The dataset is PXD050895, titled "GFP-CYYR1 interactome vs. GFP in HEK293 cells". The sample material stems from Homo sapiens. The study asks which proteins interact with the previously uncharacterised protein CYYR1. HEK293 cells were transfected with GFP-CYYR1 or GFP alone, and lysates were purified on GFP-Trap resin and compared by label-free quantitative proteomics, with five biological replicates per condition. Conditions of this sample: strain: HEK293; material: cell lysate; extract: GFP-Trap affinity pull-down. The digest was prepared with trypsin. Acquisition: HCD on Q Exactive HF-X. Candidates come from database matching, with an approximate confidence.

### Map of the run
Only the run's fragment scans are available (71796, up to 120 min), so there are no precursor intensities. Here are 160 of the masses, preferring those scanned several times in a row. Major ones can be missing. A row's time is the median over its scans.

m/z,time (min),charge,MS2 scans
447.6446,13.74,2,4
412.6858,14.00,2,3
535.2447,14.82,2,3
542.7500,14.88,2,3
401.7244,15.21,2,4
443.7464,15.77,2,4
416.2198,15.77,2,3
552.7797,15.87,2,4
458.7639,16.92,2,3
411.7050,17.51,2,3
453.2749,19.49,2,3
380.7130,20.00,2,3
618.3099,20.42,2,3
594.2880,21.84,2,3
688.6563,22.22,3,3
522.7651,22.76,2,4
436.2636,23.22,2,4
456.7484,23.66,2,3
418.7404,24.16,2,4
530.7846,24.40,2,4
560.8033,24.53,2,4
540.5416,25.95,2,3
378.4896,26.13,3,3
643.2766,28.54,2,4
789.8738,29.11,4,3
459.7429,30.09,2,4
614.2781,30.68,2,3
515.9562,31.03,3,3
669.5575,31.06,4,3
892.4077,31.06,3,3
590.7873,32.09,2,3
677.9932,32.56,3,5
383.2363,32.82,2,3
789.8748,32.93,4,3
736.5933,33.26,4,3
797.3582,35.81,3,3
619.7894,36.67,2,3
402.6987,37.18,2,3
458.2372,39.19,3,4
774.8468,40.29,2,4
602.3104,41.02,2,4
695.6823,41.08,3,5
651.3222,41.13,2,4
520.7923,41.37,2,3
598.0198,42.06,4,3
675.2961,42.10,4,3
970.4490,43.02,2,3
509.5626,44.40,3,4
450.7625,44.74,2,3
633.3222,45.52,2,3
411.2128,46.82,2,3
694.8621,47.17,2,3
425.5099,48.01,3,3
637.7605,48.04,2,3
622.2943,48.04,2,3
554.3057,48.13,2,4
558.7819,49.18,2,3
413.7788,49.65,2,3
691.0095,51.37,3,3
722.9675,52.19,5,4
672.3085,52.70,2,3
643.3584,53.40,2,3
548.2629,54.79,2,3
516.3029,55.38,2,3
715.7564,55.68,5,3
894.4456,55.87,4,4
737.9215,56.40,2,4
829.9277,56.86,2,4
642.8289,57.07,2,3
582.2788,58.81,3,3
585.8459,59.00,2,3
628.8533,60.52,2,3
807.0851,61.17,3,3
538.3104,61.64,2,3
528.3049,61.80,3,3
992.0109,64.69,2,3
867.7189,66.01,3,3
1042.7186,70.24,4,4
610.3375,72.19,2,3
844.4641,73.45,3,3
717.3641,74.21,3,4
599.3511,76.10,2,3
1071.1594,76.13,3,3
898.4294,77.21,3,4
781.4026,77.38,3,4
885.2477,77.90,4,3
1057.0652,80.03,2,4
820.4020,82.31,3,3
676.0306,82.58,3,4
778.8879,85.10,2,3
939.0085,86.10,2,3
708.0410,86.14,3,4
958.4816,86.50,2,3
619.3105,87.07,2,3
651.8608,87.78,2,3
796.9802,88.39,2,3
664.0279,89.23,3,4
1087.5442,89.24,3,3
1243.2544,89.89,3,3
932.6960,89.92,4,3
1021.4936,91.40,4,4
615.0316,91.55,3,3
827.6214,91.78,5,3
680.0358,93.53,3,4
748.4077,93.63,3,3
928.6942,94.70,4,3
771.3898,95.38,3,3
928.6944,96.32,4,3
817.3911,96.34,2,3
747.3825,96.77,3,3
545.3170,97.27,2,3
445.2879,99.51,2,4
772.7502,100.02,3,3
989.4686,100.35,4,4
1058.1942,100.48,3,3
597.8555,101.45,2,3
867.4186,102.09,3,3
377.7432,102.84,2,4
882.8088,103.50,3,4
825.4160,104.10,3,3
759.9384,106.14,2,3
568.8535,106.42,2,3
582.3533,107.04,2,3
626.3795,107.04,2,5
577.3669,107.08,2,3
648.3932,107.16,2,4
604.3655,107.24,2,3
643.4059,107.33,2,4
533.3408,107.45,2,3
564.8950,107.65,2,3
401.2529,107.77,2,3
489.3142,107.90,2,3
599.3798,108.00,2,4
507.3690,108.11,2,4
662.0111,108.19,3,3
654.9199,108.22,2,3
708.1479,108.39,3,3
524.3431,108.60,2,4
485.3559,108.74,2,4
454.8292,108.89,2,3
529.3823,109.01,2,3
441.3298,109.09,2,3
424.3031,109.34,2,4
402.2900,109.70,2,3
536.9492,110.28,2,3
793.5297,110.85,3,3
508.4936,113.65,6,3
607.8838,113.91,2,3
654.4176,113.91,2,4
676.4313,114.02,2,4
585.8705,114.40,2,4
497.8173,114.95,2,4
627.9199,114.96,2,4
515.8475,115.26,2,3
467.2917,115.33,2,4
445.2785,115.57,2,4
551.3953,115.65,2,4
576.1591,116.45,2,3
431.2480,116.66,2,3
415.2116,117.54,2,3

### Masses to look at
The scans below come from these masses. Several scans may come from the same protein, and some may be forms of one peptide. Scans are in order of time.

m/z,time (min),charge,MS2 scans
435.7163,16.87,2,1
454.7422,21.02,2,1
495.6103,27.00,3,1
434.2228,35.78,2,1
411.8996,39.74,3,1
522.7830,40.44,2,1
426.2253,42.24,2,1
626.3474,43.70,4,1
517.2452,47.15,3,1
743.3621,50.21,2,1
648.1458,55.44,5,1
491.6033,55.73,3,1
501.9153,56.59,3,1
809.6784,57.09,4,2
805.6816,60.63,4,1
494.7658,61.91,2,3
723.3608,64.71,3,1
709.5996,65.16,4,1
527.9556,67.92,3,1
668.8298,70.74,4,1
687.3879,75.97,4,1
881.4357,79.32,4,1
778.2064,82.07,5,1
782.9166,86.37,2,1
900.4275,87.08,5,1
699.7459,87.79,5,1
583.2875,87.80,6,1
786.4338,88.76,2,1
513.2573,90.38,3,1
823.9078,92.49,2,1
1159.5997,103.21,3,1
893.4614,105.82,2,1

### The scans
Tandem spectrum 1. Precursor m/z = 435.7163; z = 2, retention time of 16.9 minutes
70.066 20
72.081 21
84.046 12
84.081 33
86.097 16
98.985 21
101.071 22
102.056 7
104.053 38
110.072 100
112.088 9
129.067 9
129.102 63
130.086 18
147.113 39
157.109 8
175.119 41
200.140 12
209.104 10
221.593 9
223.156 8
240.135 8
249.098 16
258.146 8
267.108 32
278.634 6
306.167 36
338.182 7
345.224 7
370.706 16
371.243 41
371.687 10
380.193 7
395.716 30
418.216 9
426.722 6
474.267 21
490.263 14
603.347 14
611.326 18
What each peak is:
110.072,Imm-H
175.119,y1
104.053,Imm-M
306.167,y5(2+)
101.071,a2
72.081,Imm-V
474.267,y4
611.326,y5
84.046,Imm-E-18
371.687,y6(2+)
129.067,b2
112.088,Imm-R-17
157.109,y1-18
345.224,y3
102.056,Imm-E
Candidates, best first:
1. GAMHEVAR	confident, 99%
Protein: Zinc finger HIT domain-containing protein 2 (ZNHIT2, Q9UHR6)

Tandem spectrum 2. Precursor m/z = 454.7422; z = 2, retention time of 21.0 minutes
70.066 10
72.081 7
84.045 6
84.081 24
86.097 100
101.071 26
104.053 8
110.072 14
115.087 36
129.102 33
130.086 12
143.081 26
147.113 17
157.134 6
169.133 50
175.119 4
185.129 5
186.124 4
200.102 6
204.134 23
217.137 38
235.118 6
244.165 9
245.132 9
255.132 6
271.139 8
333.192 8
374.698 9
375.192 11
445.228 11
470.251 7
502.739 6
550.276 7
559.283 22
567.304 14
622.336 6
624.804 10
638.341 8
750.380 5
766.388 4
What each peak is:
115.087,a2
129.102,y1-18
101.071,Imm-Q
143.081,b2
84.081,Imm-K-17
147.113,y1
110.072,Imm-H
567.304,y4
130.086,y1-17
375.192,y6-17(2+)
70.066,Imm-P
333.192,y2
271.139,b3
638.341,y5
550.276,y4-17
470.251,y3
84.045,Imm-Q-17
Candidates, best first:
1. AAQAPHWK	confident, 99%
Protein: Polyamine deacetylase HDAC10 (HDAC10, Q969S8)

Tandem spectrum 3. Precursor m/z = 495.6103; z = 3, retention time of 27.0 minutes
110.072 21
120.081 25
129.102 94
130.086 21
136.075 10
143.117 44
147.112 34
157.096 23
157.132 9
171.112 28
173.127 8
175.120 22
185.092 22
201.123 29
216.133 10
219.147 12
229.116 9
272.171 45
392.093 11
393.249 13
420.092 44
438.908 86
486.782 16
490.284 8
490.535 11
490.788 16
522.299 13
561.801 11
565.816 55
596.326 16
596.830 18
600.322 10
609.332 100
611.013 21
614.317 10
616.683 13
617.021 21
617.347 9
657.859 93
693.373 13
What each peak is:
609.332,y12(2+)
657.859,y13(2+)
438.908,y13(3+)
565.816,y11(2+)
143.117,a2
201.123,internal LS
171.112,b2
157.096,internal PS-28
185.092,internal PS
175.120,y1
486.782,y9(2+)
522.299,y10(2+)
693.373,y14(2+)
600.322,y12-18(2+)
173.127,internal LS-28
Candidates, best first:
1. VAPSSAASRPVLSSR	confident, 99%
Protein: AP-4 complex subunit mu-1 (AP4M1, O00189)

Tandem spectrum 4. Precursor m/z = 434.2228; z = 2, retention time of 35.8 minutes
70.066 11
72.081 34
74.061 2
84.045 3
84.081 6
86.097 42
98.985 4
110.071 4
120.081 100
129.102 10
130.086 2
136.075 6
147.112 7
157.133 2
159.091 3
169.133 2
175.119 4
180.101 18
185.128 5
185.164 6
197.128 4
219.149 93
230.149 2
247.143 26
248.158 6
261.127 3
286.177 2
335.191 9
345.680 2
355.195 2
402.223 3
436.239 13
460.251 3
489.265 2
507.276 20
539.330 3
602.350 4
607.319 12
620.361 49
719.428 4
What each peak is:
120.081,Imm-F
86.097,Imm-L/I
607.319,y5
70.066,Imm-P
175.119,y1
197.128,b2-64
460.251,y4
402.223,prec-64(2+)
261.127,b2
74.061,Imm-T
Candidates, best first:
1. LM[Oxidation]FTSPR	fairly confident, 95%
Protein: Golgin subfamily A member 4 (GOLGA4, Q13439)
Likely co-fragmented peptide: FVIATSTK/2 at m/z 433.75, with y1 147.112, b2 247.143, y3 335.191, y4 436.239, y5 507.276, y6 620.361, y7 719.428

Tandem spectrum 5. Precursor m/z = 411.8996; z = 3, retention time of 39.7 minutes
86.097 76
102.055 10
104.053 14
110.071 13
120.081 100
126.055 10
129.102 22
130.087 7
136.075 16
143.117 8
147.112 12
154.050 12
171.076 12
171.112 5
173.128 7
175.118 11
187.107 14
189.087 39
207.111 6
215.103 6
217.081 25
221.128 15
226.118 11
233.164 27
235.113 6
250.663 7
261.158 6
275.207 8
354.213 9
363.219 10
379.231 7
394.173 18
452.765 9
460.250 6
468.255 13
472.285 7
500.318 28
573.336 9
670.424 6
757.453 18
What each peak is:
120.081,Imm-F
86.097,Imm-L/I
189.087,a2
500.318,y4
233.164,internal LF-28
217.081,b2
129.102,y1-18
757.453,y7
147.112,y1
226.118,internal PQ
102.055,Imm-E
452.765,y8(2+)
354.213,internal PQK
143.117,internal GL-28
275.207,y2
250.663,y4(2+)
130.087,y1-17
379.231,y7(2+)
261.158,internal LF
670.424,y6
171.112,internal GL
Candidates, best first:
1. SELFSGLPQKK	confident, 99%
Protein: Probable arginine--tRNA ligase, mitochondrial (RARS2, Q5T160)

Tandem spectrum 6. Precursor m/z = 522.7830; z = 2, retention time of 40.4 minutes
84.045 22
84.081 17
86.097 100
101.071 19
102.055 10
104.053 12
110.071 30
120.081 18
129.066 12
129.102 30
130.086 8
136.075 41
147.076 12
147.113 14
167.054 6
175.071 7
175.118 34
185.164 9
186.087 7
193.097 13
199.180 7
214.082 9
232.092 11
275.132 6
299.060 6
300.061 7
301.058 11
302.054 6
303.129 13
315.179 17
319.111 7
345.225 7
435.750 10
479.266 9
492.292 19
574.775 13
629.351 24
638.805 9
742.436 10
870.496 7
What each peak is:
175.118,y1
84.081,Imm-K-17
303.129,b4
147.076,a2
742.436,y6
435.750,y8(2+)
479.266,y9(2+)
175.071,b2
870.496,y8
Candidates, best first:
1. SSAGPKRDAR	fairly confident, 90%
Protein: Apoptosis inhibitor 5 (API5, Q9BZZ5)

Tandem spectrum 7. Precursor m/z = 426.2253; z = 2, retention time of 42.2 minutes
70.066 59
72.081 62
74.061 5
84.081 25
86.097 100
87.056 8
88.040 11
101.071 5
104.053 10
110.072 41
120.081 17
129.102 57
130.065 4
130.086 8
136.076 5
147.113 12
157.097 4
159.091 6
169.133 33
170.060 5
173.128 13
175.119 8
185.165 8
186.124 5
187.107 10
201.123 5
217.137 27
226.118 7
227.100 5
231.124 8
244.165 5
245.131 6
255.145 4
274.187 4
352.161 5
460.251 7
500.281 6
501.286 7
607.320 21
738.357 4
Relative to scan 4, the neutral mass is about 16.00 Da lighter. The peaks in common include scan 4's y1, y4 and y5. Shifted by that mass: that scan's b2 to 245.131.
What each peak is:
86.097,Imm-L/I
70.066,Imm-P
217.137,a2
607.320,y5
120.081,Imm-F
104.053,Imm-M
175.119,y1
460.251,y4
245.131,b2
74.061,Imm-T
255.145,y2-17
738.357,y6
Candidates, best first:
1. LMFTSPR	confident, 98%
Protein: Golgin subfamily A member 4 (GOLGA4, Q13439)

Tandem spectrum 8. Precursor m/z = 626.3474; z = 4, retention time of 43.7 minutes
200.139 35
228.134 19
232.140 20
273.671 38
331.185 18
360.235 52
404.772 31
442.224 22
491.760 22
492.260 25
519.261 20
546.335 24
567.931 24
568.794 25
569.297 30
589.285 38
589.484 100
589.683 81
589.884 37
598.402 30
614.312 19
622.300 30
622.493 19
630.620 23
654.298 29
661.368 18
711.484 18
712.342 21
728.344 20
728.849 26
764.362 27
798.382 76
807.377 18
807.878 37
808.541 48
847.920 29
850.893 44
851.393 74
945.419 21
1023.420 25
What each peak is:
798.382,b15(2+)
808.541,y7
200.139,b2
404.772,y7(2+)
598.402,y5
847.920,b16(2+)
614.312,b6
711.484,y6
Candidates, best first:
1. KAGEEVIAGPERENDVPLVVRPK	fairly confident, 90%
Protein: G-protein coupled receptor-associated sorting protein 2 (GPRASP2, Q96D09)

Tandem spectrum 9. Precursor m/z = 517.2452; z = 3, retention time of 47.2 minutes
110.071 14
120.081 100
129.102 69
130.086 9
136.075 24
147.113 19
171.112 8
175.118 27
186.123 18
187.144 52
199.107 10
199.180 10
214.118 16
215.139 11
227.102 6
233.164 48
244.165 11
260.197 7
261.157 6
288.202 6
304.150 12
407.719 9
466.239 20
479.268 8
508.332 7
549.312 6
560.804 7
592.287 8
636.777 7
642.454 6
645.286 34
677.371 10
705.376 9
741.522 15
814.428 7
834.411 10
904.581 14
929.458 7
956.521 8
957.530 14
What each peak is:
120.081,Imm-F
233.164,a2
645.286,y10(2+)
175.118,y1
110.071,Imm-H
677.371,y5
407.719,y6(2+)
636.777,y10-17(2+)
814.428,y6
929.458,y7
549.312,y4
261.157,b2
288.202,y2
Candidates, best first:
1. FICEQDHQNFLR	confident, 99%
Protein: Heat shock protein 105 kDa (HSPH1, Q92598)

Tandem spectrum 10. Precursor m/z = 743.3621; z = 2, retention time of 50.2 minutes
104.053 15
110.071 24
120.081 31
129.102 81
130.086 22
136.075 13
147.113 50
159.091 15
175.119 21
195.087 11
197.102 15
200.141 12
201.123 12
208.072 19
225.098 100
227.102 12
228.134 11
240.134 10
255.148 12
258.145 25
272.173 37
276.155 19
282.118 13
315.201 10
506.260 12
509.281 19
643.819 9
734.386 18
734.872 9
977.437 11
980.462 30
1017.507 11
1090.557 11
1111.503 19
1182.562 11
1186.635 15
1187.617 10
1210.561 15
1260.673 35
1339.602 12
What each peak is:
129.102,y1-18
147.113,y1
980.462,b8
258.145,y2-18
130.086,y1-17
276.155,y2
1111.503,b9
509.281,b4
734.386,b6
1210.561,b10
104.053,Imm-M
1339.602,b11
506.260,y4
977.437,y8
1182.562,a10
Candidates, best first:
1. [Gln->pyro-Glu]-QRIQPQMDMVEK	confident, 98%
Protein: Ketosamine-3-kinase (FN3KRP, Q9HA64)

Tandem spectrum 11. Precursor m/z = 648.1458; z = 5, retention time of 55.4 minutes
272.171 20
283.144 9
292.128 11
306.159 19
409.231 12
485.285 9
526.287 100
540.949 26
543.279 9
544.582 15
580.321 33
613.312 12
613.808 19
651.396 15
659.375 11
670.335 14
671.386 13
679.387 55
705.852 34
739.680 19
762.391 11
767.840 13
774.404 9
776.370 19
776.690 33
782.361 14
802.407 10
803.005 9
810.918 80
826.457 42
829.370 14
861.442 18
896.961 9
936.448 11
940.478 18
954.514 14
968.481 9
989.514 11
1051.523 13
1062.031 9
What each peak is: none
Candidates, best first: unassigned

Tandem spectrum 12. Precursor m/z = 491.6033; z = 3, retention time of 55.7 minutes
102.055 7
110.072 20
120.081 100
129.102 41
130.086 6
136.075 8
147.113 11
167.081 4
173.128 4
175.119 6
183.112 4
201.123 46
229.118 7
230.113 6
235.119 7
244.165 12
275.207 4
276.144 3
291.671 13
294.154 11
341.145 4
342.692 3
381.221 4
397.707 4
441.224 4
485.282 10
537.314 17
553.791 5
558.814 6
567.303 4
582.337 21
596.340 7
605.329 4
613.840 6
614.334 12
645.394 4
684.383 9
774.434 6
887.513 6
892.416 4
What each peak is:
201.123,a2
129.102,y1-18
614.334,y10-17(2+)
147.113,y1
229.118,b2
102.055,Imm-E
613.840,y10-18(2+)
774.434,y6
558.814,y9(2+)
130.086,y1-17
887.513,y7
645.394,y5
275.207,y2
Candidates, best first:
1. DLQTQLEELQKK	confident, 99%
Protein: Golgin subfamily A member 4 (GOLGA4, Q13439)

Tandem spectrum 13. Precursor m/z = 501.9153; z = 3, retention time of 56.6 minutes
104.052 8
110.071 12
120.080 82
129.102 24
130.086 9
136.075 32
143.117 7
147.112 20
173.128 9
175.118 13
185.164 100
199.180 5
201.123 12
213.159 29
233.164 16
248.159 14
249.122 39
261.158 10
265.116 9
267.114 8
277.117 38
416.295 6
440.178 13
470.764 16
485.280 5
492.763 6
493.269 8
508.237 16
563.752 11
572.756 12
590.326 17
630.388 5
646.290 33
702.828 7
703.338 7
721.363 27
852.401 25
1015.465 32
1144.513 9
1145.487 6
What each peak is:
185.164,a2
120.080,Imm-F
249.122,internal FE-28
277.117,internal FE
646.290,y10(2+)
1015.465,y8
136.075,Imm-Y
213.159,b2
721.363,y6
852.401,y7
129.102,y1-18
147.112,y1
590.326,y5
233.164,internal LF-28
508.237,y8(2+)
248.159,y2
440.178,internal FEY
572.756,y9(2+)
563.752,y9-18(2+)
261.158,internal LF
1144.513,y9
130.086,y1-17
104.052,Imm-M
702.828,y11(2+)
Candidates, best first:
1. VLFEYMMGRETK	confident, 99%
Protein: Golgin subfamily A member 4 (GOLGA4, Q13439)

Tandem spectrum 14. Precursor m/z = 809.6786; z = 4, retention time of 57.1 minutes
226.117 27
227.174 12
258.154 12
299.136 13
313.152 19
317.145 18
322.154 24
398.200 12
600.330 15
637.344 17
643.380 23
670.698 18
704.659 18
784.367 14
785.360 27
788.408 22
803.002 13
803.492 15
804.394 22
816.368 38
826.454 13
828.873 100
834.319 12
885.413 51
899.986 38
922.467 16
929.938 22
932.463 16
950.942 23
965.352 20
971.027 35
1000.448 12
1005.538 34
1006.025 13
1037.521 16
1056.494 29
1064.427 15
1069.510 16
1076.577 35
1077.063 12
What each peak is:
816.368,y15(2+)
226.117,internal APG
322.154,y2
643.380,b6
965.352,y7
317.145,b3
1064.427,y8
784.367,y15-64(2+)
299.136,b3-18
834.319,y6
398.200,b4-18
258.154,y2-64
Candidates, best first:
1. TNTVKVPKPIKVLDAPGGGSVLVMEHMDM[Oxidation]R	tentative, 55%
2. TNTVKVPKPIKVLDAPGGGSVLVMEHM[Oxidation]DMR	doubtful, 5%
Protein: Ketosamine-3-kinase (FN3KRP, Q9HA64), if the peptide is right

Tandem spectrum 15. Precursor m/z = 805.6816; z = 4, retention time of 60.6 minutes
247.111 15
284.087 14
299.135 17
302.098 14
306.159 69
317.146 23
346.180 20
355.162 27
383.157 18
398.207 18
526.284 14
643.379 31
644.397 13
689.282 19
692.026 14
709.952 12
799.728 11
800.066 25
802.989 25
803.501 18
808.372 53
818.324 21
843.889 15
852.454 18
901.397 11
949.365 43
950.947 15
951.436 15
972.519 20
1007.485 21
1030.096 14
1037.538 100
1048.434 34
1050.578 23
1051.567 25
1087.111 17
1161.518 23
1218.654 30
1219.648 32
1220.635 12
What each peak is:
306.159,y2
808.372,y15(2+)
949.365,y7
1048.434,y8
643.379,b6
802.989,b15(2+)
1161.518,y9
317.146,b3
1007.485,y19(2+)
818.324,y6
689.282,y5
398.207,b4-18
299.135,b3-18
843.889,y16(2+)
1030.096,b21(2+)
709.952,b13(2+)
901.397,y17(2+)
Candidates, best first:
1. TNTVKVPKPIKVLDAPGGGSVLVMEHMDMR	fairly confident, 90%
Protein: Ketosamine-3-kinase (FN3KRP, Q9HA64)

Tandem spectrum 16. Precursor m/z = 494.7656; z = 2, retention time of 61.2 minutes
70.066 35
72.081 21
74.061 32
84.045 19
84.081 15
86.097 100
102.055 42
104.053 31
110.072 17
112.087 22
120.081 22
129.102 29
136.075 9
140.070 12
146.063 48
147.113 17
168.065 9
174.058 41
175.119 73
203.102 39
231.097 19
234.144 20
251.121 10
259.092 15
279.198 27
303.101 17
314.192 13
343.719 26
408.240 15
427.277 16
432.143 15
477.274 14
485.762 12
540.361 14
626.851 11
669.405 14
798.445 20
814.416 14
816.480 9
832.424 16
What each peak is:
86.097,Imm-L/I
175.119,y1
146.063,a1
102.055,Imm-E
174.058,b1
104.053,Imm-M
279.198,y4(2+)
343.719,y5(2+)
112.087,Imm-R-17
798.445,y6-17
231.097,internal EE-28
84.045,Imm-E-18
303.101,b2
427.277,y3-17
259.092,internal EE
408.240,y6(2+)
432.143,b3
540.361,y4-17
669.405,y5-17
814.416,b6
314.192,y2-17
485.762,prec-18(2+)
Candidates, best first:
1. [Acetyl]-MEELLRR	confident, 99%
Protein: Ketosamine-3-kinase (FN3KRP, Q9HA64) (or a close relative)

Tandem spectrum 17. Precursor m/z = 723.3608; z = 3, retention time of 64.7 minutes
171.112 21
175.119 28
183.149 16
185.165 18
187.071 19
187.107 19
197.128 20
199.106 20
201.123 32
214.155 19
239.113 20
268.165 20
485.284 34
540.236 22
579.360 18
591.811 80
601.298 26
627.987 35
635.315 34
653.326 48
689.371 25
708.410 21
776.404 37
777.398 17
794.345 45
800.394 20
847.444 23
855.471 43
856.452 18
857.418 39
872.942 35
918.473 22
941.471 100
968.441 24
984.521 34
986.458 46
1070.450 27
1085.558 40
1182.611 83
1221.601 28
What each peak is:
1182.611,y9
591.811,y9(2+)
653.326,b6
986.458,b9
855.471,y6
1085.558,y8
857.418,b8
984.521,y7
635.315,b6-18
201.123,internal SL
968.441,b9-18
540.236,b5
171.112,internal PT-28
708.410,y5
800.394,b7
199.106,internal PT
239.113,b2
187.071,internal GE
187.107,internal VS
579.360,y4
Candidates, best first:
1. HTDVSLFGEPTEFEYLRK	confident, 99%
Protein: Golgin subfamily A member 4 (GOLGA4, Q13439)

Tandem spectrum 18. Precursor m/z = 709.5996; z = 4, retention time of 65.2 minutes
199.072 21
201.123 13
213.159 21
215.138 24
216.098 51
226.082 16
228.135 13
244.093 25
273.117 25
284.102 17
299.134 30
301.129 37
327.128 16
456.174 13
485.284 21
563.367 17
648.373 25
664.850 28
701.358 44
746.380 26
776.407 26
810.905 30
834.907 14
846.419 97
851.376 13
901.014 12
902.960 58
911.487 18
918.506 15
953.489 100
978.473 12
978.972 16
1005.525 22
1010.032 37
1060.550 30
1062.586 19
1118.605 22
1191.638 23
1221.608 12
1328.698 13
What each peak is:
953.489,y15(2+)
846.419,y13(2+)
902.960,y14(2+)
216.098,b2
1010.032,y16(2+)
301.129,internal YH
1060.550,y17(2+)
810.905,y12(2+)
664.850,y10(2+)
746.380,y11(2+)
273.117,b3
244.093,internal EN
215.138,internal TL
1191.638,y9
199.072,b2-17
1062.586,y8
563.367,y4
226.082,internal EN-18
327.128,b4-17
1328.698,y10
456.174,b5-17
Candidates, best first:
1. TNGAENETLTLAEYHEQEEIFKLR	confident, 99%
Protein: a variant or close relative of Serine/threonine-protein kinase tousled-like 2 (TLK2, Q86UE8)

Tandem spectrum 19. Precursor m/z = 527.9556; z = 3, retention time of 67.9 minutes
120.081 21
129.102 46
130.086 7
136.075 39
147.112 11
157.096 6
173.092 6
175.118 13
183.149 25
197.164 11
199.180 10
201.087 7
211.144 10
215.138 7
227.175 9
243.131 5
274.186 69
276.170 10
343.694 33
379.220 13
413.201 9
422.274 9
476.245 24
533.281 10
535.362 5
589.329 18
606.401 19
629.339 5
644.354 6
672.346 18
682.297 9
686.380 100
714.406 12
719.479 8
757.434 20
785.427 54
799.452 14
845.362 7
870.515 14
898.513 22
What each peak is:
129.102,y1-18
136.075,Imm-Y
120.081,Imm-F
606.401,y5
147.112,y1
682.297,b6-18
422.274,y3
719.479,y6
130.086,y1-17
845.362,b7-18
535.362,y4
Candidates, best first:
1. QELEAEYLAIFKK	fairly confident, 90%
Protein: Sorting nexin-6 (SNX6, Q9UNH7) (or a close relative)
Likely co-fragmented peptide: GVPRDFILPISDVR/3 at m/z 528.64, with b2 157.096, y1 175.118, y2 274.186, y4 476.245, y5 589.329, b6 672.346, y6 686.380, b7 785.427, b8 898.513

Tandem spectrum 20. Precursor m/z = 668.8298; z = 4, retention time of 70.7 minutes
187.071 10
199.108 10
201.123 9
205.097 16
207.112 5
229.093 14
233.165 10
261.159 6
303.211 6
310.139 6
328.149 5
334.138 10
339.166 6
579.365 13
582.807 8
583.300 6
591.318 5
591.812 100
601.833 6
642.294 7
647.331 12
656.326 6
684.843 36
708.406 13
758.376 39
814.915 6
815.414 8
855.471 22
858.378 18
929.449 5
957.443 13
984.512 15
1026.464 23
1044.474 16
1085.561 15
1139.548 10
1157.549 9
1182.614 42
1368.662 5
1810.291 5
Against scan 17, this peptide measures about 504.23 Da heavier. Recurring here: scan 17's y4, y5, y6, y7, y8, y9 and y9(2+). Shifted by that mass: scan 17's b5 to 1044.474 (b10 here), b6 to 1157.549 (b11 here).
What each peak is:
591.812,y9(2+)
1182.614,y9
758.376,y12(2+)
684.843,y11(2+)
1026.464,b10-18
855.471,y6
858.378,b8
205.097,internal FG
1044.474,b10
1085.561,y8
984.512,y7
229.093,b3
957.443,b9
708.406,y5
579.365,y4
647.331,y10-18(2+)
334.138,internal FGE
233.165,internal LF-28
199.108,internal PT
1139.548,b11-18
187.071,internal GE
201.123,internal SL
1157.549,b11
582.807,y9-18(2+)
815.414,y20(3+)
642.294,b6
303.211,y2
583.300,y9-17(2+)
261.159,internal LF
814.915,y13(2+)
310.139,internal EPT-18
656.326,y10(2+)
328.149,internal EPT
1368.662,y11
929.449,a9
Candidates, best first:
1. GGNLYHTDVSLFGEPTEFEYLRK	confident, 99%
Protein: Golgin subfamily A member 4 (GOLGA4, Q13439)

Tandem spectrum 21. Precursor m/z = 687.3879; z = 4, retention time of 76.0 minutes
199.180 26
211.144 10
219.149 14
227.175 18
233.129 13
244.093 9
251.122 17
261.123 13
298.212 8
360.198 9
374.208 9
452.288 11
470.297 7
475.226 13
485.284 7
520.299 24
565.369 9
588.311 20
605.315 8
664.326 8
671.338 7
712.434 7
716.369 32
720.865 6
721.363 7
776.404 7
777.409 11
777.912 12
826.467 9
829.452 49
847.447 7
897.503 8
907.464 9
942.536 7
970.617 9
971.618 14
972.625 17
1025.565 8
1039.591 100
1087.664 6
What each peak is:
251.122,a2
565.369,y5-17
Candidates, best first:
1. MFEGEMASLTAILKTNTVKVPKPIK	tentative, 60%
Protein: Ketosamine-3-kinase (FN3KRP, Q9HA64), if the peptide is right

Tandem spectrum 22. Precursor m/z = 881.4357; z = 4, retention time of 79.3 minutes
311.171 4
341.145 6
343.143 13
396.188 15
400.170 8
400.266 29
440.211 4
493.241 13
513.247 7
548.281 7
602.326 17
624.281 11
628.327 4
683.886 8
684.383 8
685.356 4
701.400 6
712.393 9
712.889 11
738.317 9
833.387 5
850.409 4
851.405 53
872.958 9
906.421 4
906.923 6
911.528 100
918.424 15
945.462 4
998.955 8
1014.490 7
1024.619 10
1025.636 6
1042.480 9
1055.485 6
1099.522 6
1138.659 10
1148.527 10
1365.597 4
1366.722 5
What each peak is:
918.424,y8
1042.480,y18(2+)
998.955,y17(2+)
1014.490,b19-17(2+)
341.145,b3-18
906.923,y15(2+)+i
1055.485,y9
906.421,y15(2+)
628.327,b6
1365.597,y11
440.211,b4-18
Candidates, best first:
1. ETQVLGKEELQALSGQFDAIYFHPSTFHCAR	tentative, 60%
Protein: Polyamine deacetylase HDAC10 (HDAC10, Q969S8), if the peptide is right

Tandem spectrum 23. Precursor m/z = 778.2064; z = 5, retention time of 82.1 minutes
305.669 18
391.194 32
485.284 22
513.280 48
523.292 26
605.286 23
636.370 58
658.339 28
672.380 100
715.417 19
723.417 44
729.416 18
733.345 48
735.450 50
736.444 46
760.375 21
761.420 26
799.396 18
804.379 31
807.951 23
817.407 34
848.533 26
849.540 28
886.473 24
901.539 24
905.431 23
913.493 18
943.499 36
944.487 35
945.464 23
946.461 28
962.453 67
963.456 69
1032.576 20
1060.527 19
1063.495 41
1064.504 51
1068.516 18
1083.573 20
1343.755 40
What each peak is:
672.380,y12(2+)
1064.504,b20-17(2+)
513.280,b4
723.417,b6
1343.755,y12
943.499,b8
944.487,y27(3+)
658.339,b12(2+)
886.473,b7
901.539,y8
807.951,y15(2+)
485.284,a4
1032.576,y9
715.417,y6
305.669,b5(2+)
Candidates, best first:
1. RVEQPLYGLDGSAAKEATEEQSALPTLMSVMLAKPR	fairly confident, 90%
Protein: Serine/threonine-protein kinase tousled-like 2 (TLK2, Q86UE8)
Likely co-fragmented peptide: PSPQLLVLFGSQTGTAQDVSER/3 at m/z 777.40, with y3 391.194, b5 523.292, y5 605.286, b6 636.370, y6 733.345, y8 905.431, y9 962.453, y10 1063.495

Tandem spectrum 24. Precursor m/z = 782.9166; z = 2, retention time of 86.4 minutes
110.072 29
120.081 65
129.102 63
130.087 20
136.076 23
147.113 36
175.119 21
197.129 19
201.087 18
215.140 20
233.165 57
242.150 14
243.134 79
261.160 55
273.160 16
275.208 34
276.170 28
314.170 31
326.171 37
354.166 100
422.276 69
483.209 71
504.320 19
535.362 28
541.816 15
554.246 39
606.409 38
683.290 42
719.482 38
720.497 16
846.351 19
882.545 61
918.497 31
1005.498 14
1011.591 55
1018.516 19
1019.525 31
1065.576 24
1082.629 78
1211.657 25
Compared with scan 19, this peptide measures about 17.03 Da lighter. Shared peaks include scan 19's y1, y3, y4 and y6.
What each peak is:
354.166,b3
243.134,internal EL
1082.629,y9
483.209,b4
422.276,y3
120.081,Imm-F
129.102,y1-18
882.545,y7
233.165,internal IF-28
261.160,internal IF
1011.591,y8
683.290,b6
554.246,b5
719.482,y6
326.171,a3
147.113,y1
275.208,y2
314.170,internal LEA
535.362,y4
276.170,internal FK
1211.657,y10
136.076,Imm-Y
215.140,internal EL-28
130.087,y1-17
846.351,b7
201.087,internal EA
541.816,y9(2+)
Candidates, best first:
1. [Gln->pyro-Glu]-QELEAEYLAIFKK	confident, 99%
Protein: Sorting nexin-6 (SNX6, Q9UNH7) (or a close relative)

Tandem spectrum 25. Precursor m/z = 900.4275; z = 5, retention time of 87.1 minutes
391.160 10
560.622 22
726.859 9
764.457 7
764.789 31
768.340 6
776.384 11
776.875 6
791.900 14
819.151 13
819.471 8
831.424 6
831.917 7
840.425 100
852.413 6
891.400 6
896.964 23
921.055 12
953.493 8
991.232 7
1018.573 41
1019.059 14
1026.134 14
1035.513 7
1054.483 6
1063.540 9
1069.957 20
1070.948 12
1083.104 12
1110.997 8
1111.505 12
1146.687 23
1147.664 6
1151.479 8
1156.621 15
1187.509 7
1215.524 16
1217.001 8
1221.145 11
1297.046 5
What each peak is:
840.425,y15(2+)
896.964,y16(2+)
560.622,y15(3+)
1069.957,b17(2+)
1215.524,b20(2+)
791.900,y14(2+)
1063.540,y19(2+)
1151.479,b18(2+)
831.917,y15-17(2+)
768.340,b12-17(2+)
852.413,y7
831.424,y15-18(2+)
1297.046,b21(2+)
Candidates, best first:
1. [Gln->pyro-Glu]-QHEEFIWLHDSFVENEDYAGYIIPPAPPRPDFDASREK	tentative, 60%
Protein: Sorting nexin-6 (SNX6, Q9UNH7), if the peptide is right

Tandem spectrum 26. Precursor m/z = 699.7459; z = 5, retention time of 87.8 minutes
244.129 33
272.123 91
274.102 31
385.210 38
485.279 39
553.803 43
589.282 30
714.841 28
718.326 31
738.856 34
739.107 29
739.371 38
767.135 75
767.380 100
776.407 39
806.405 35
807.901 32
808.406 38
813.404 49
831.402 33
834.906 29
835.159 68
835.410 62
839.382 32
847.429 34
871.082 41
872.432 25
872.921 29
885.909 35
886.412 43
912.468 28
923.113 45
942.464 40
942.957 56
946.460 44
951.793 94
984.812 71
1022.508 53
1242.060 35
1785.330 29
What each peak is:
951.793,y23(3+)
272.123,internal DGV
984.812,y24(3+)
1022.508,y25(3+)
813.404,y6-18
739.371,y11(2+)
808.406,y12(2+)+i
385.210,internal DGVI
831.402,y6
244.129,internal VSG
807.901,y12(2+)
274.102,b3
718.326,y5
589.282,y4
872.432,y13(2+)
Candidates, best first:
1. SADGVIVSGVKDVDDFFEHERTFLLEYHNR	fairly confident, 90%
Protein: Sorting nexin-6 (SNX6, Q9UNH7)

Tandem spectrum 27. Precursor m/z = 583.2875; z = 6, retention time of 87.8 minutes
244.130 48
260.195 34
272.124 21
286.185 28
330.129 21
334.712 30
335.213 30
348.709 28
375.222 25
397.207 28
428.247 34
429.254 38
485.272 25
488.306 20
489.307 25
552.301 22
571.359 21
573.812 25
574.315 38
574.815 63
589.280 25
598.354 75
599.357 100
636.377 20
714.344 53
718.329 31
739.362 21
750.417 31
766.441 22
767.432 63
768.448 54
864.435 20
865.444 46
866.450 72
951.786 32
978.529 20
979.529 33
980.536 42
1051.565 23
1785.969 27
The same neutral mass as scan 26, in a different charge state and at about the same time. Shared peaks include scan 26's y4, y5 and y23(3+).
What each peak is:
951.786,y23(3+)
718.329,y5
589.280,y4
Candidates, best first:
1. SADGVIVSGVKDVDDFFEHERTFLLEYHNR	tentative, 60%
Protein: Sorting nexin-6 (SNX6, Q9UNH7), if the peptide is right

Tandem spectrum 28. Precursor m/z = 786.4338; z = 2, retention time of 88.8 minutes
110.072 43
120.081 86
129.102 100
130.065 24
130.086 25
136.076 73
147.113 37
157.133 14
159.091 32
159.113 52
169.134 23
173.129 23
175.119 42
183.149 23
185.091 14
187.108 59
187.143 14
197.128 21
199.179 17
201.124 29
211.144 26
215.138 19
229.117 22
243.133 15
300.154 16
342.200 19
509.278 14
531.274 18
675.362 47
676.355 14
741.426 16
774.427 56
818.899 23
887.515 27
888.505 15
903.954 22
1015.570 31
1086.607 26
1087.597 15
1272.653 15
What each peak is:
187.108,b2
774.427,y7
159.113,a2
675.362,y6
175.119,y1
1015.570,y9
887.515,y8
1086.607,y10
300.154,internal LDA
Candidates, best first:
1. SVLDAAQIVGLNCLR	confident, 99%
Protein: Heat shock protein 105 kDa (HSPH1, Q92598)

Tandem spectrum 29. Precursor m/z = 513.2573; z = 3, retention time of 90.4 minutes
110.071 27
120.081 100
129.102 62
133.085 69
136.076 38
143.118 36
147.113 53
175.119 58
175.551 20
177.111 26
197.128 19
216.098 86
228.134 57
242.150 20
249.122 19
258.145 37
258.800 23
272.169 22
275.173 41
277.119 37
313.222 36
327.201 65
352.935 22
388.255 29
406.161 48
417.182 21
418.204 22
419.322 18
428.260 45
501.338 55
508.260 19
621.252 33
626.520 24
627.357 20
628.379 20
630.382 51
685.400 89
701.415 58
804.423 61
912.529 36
What each peak is:
120.081,Imm-F
216.098,b2
129.102,y1-18
804.423,y7
701.415,y6
501.338,y4
147.113,y1
630.382,y5
406.161,internal FEE
275.173,y2
258.145,y2-17
621.252,b5
388.255,y3
417.182,internal ELCA
Candidates, best first:
1. SQFEELCAELLQK	confident, 99%
Protein: Heat shock protein 105 kDa (HSPH1, Q92598)

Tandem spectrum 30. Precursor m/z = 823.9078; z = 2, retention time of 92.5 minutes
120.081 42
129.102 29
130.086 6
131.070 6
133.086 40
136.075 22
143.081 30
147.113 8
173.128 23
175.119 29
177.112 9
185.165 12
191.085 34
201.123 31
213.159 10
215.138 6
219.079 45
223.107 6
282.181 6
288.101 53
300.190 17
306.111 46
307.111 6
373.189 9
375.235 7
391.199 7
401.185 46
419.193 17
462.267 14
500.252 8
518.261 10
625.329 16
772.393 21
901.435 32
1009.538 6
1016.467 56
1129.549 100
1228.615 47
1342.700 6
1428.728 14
What each peak is:
1129.549,y9
1016.467,y8
288.101,b3-18
1228.615,y10
401.185,b4-18
306.111,b3
219.079,b2
120.081,Imm-F
191.085,a2
901.435,y7
201.123,internal SL
175.119,y1
173.128,internal SL-28
136.075,Imm-Y
772.393,y6
419.193,b4
300.190,internal SLV
625.329,y5
462.267,y4
1428.728,y12
185.165,internal LV-28
518.261,b5
213.159,internal LV
500.252,b5-18
391.199,a4
375.235,y3
282.181,internal SLV-18
Candidates, best first:
1. SMSLVLDEFYSSLR	confident, 99%
Protein: GPN-loop GTPase 1 (GPN1, Q9HCN4)

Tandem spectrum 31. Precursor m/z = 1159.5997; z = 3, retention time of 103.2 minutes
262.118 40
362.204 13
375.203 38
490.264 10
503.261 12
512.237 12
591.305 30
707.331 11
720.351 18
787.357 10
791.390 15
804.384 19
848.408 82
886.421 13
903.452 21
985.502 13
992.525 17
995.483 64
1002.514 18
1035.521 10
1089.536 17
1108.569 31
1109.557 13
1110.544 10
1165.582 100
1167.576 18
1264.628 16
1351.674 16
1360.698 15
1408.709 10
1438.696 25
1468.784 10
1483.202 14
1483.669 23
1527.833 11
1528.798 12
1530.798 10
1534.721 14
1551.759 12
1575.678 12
What each peak is:
1165.582,y11
848.408,y8
995.483,y9
262.118,b2
375.203,b3
1108.569,y10
591.305,y5
1438.696,y14
903.452,b8
804.384,b7
1002.514,b9
720.351,y6
1089.536,b10
1351.674,y13
791.390,y7
886.421,b8-17
362.204,y3
985.502,b9-17
503.261,b4
1530.798,b14-18
490.264,y4
787.357,b7-17
Candidates, best first:
1. NFIQTEAVVSKPFSLFDLSSVGLFGAETQQSK as its M+2 isotope	confident, 99%
Protein: AP-4 complex subunit mu-1 (AP4M1, O00189)

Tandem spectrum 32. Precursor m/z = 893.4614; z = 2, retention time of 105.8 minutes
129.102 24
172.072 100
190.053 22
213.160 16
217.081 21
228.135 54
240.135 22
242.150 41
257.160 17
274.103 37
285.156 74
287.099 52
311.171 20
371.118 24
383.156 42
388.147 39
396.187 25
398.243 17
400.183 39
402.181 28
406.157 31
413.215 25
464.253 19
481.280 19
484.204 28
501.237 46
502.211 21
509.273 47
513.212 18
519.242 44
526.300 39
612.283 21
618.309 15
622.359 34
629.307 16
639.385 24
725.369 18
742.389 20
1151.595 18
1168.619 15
What each peak is:
172.072,b2
285.156,b3
228.135,internal NL
287.099,internal NGD
509.273,b5-17
519.242,y5
242.150,internal LQ
388.147,y4-18
400.183,internal LNGD
526.300,b5
274.103,y3-18
622.359,b6-17
406.157,y4
402.181,internal NCLA
413.215,b4
396.187,b4-17
639.385,b6
217.081,y2-18
502.211,y5-17
1151.595,b11-17
398.243,internal AVLN
257.160,a3
213.160,internal VL
618.309,y6
1168.619,b11
Candidates, best first:
1. GNLQLLQNCLAVLNGDT	confident, 99%
Protein: Sorting nexin-6 (SNX6, Q9UNH7)

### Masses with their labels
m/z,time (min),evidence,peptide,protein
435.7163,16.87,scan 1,GAMHEVAR,ZNHIT2
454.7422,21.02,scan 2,AAQAPHWK,HDAC10
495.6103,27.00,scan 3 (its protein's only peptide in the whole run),VAPSSAASRPVLSSR,AP4M1 (rests on one peptide)
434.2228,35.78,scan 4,LM[Oxidation]FTSPR,GOLGA4
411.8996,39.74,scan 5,SELFSGLPQKK,RARS2
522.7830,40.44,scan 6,SSAGPKRDAR,API5
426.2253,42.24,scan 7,LMFTSPR,GOLGA4
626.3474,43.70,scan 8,KAGEEVIAGPERENDVPLVVRPK,GPRASP2
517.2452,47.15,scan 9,FICEQDHQNFLR,HSPH1
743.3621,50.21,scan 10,[Gln->pyro-Glu]-QRIQPQMDMVEK,FN3KRP
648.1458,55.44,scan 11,not assigned,-
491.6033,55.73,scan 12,DLQTQLEELQKK,GOLGA4
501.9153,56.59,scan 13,VLFEYMMGRETK,GOLGA4
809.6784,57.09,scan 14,TNTVKVPKPIKVLDAPGGGSVLVMEHMDM[Oxidation]R (uncertain),"FN3KRP, if the peptide is right"
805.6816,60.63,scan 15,TNTVKVPKPIKVLDAPGGGSVLVMEHMDMR,FN3KRP
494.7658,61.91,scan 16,[Acetyl]-MEELLRR,FN3KRP (or a close relative)
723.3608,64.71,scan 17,HTDVSLFGEPTEFEYLRK,GOLGA4
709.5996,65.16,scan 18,TNGAENETLTLAEYHEQEEIFKLR,a variant or close relative of TLK2
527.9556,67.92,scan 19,QELEAEYLAIFKK,SNX6 (or a close relative)
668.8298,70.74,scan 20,GGNLYHTDVSLFGEPTEFEYLRK,GOLGA4
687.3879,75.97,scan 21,MFEGEMASLTAILKTNTVKVPKPIK (uncertain),"FN3KRP, if the peptide is right"
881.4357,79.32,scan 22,ETQVLGKEELQALSGQFDAIYFHPSTFHCAR (uncertain),"HDAC10, if the peptide is right"
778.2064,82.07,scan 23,RVEQPLYGLDGSAAKEATEEQSALPTLMSVMLAKPR,TLK2
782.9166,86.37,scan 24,[Gln->pyro-Glu]-QELEAEYLAIFKK,SNX6 (or a close relative)
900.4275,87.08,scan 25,[Gln->pyro-Glu]-QHEEFIWLHDSFVENEDYAGYIIPPAPPRPDFDASREK (uncertain),"SNX6, if the peptide is right"
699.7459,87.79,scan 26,SADGVIVSGVKDVDDFFEHERTFLLEYHNR,SNX6
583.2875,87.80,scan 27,SADGVIVSGVKDVDDFFEHERTFLLEYHNR (uncertain),"SNX6, if the peptide is right"
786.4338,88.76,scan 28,SVLDAAQIVGLNCLR,HSPH1
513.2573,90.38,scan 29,SQFEELCAELLQK,HSPH1
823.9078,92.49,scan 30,SMSLVLDEFYSSLR,GPN1
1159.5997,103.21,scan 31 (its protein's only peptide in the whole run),NFIQTEAVVSKPFSLFDLSSVGLFGAETQQSK as its M+2 isotope,AP4M1 (rests on one peptide)
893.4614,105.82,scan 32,GNLQLLQNCLAVLNGDT,SNX6

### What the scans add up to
- Scans 3 and 31: 2 peptides of AP-4 complex subunit mu-1 (AP4M1, O00189). These scans cover residues 132-178 of its 453 residues.
- Scans 4, 7, 12, 13, 17 and 20: 5 peptides of Golgin subfamily A member 4 (GOLGA4, Q13439). These scans cover residues 2076-2087, 2158-2192 and 2220-2226 of its 2230 residues.
- Scans 9, 28 and 29: 3 peptides of Heat shock protein 105 kDa (HSPH1, Q92598). These scans cover residues 155-169, 304-316 and 656-667 of its 858 residues.
- Scans 10, 15 and 16: 3 peptides of Ketosamine-3-kinase (FN3KRP, Q9HA64). These scans cover residues 1-7, 65-94 and 171-182 of its 309 residues. 1 of the peptides could also come from a close relative. Scans 14 and 21 may belong here too.
- Scans 18 and 23: 2 peptides of Serine/threonine-protein kinase tousled-like 2 (TLK2, Q86UE8) or of its close relatives.
- Scans 19, 24, 26 and 32: 3 peptides of Sorting nexin-6 (SNX6, Q9UNH7). These scans cover residues 127-139, 194-223 and 390-406 of its 406 residues. 1 of the peptides could also come from a close relative. Scans 25 and 27 may belong here too.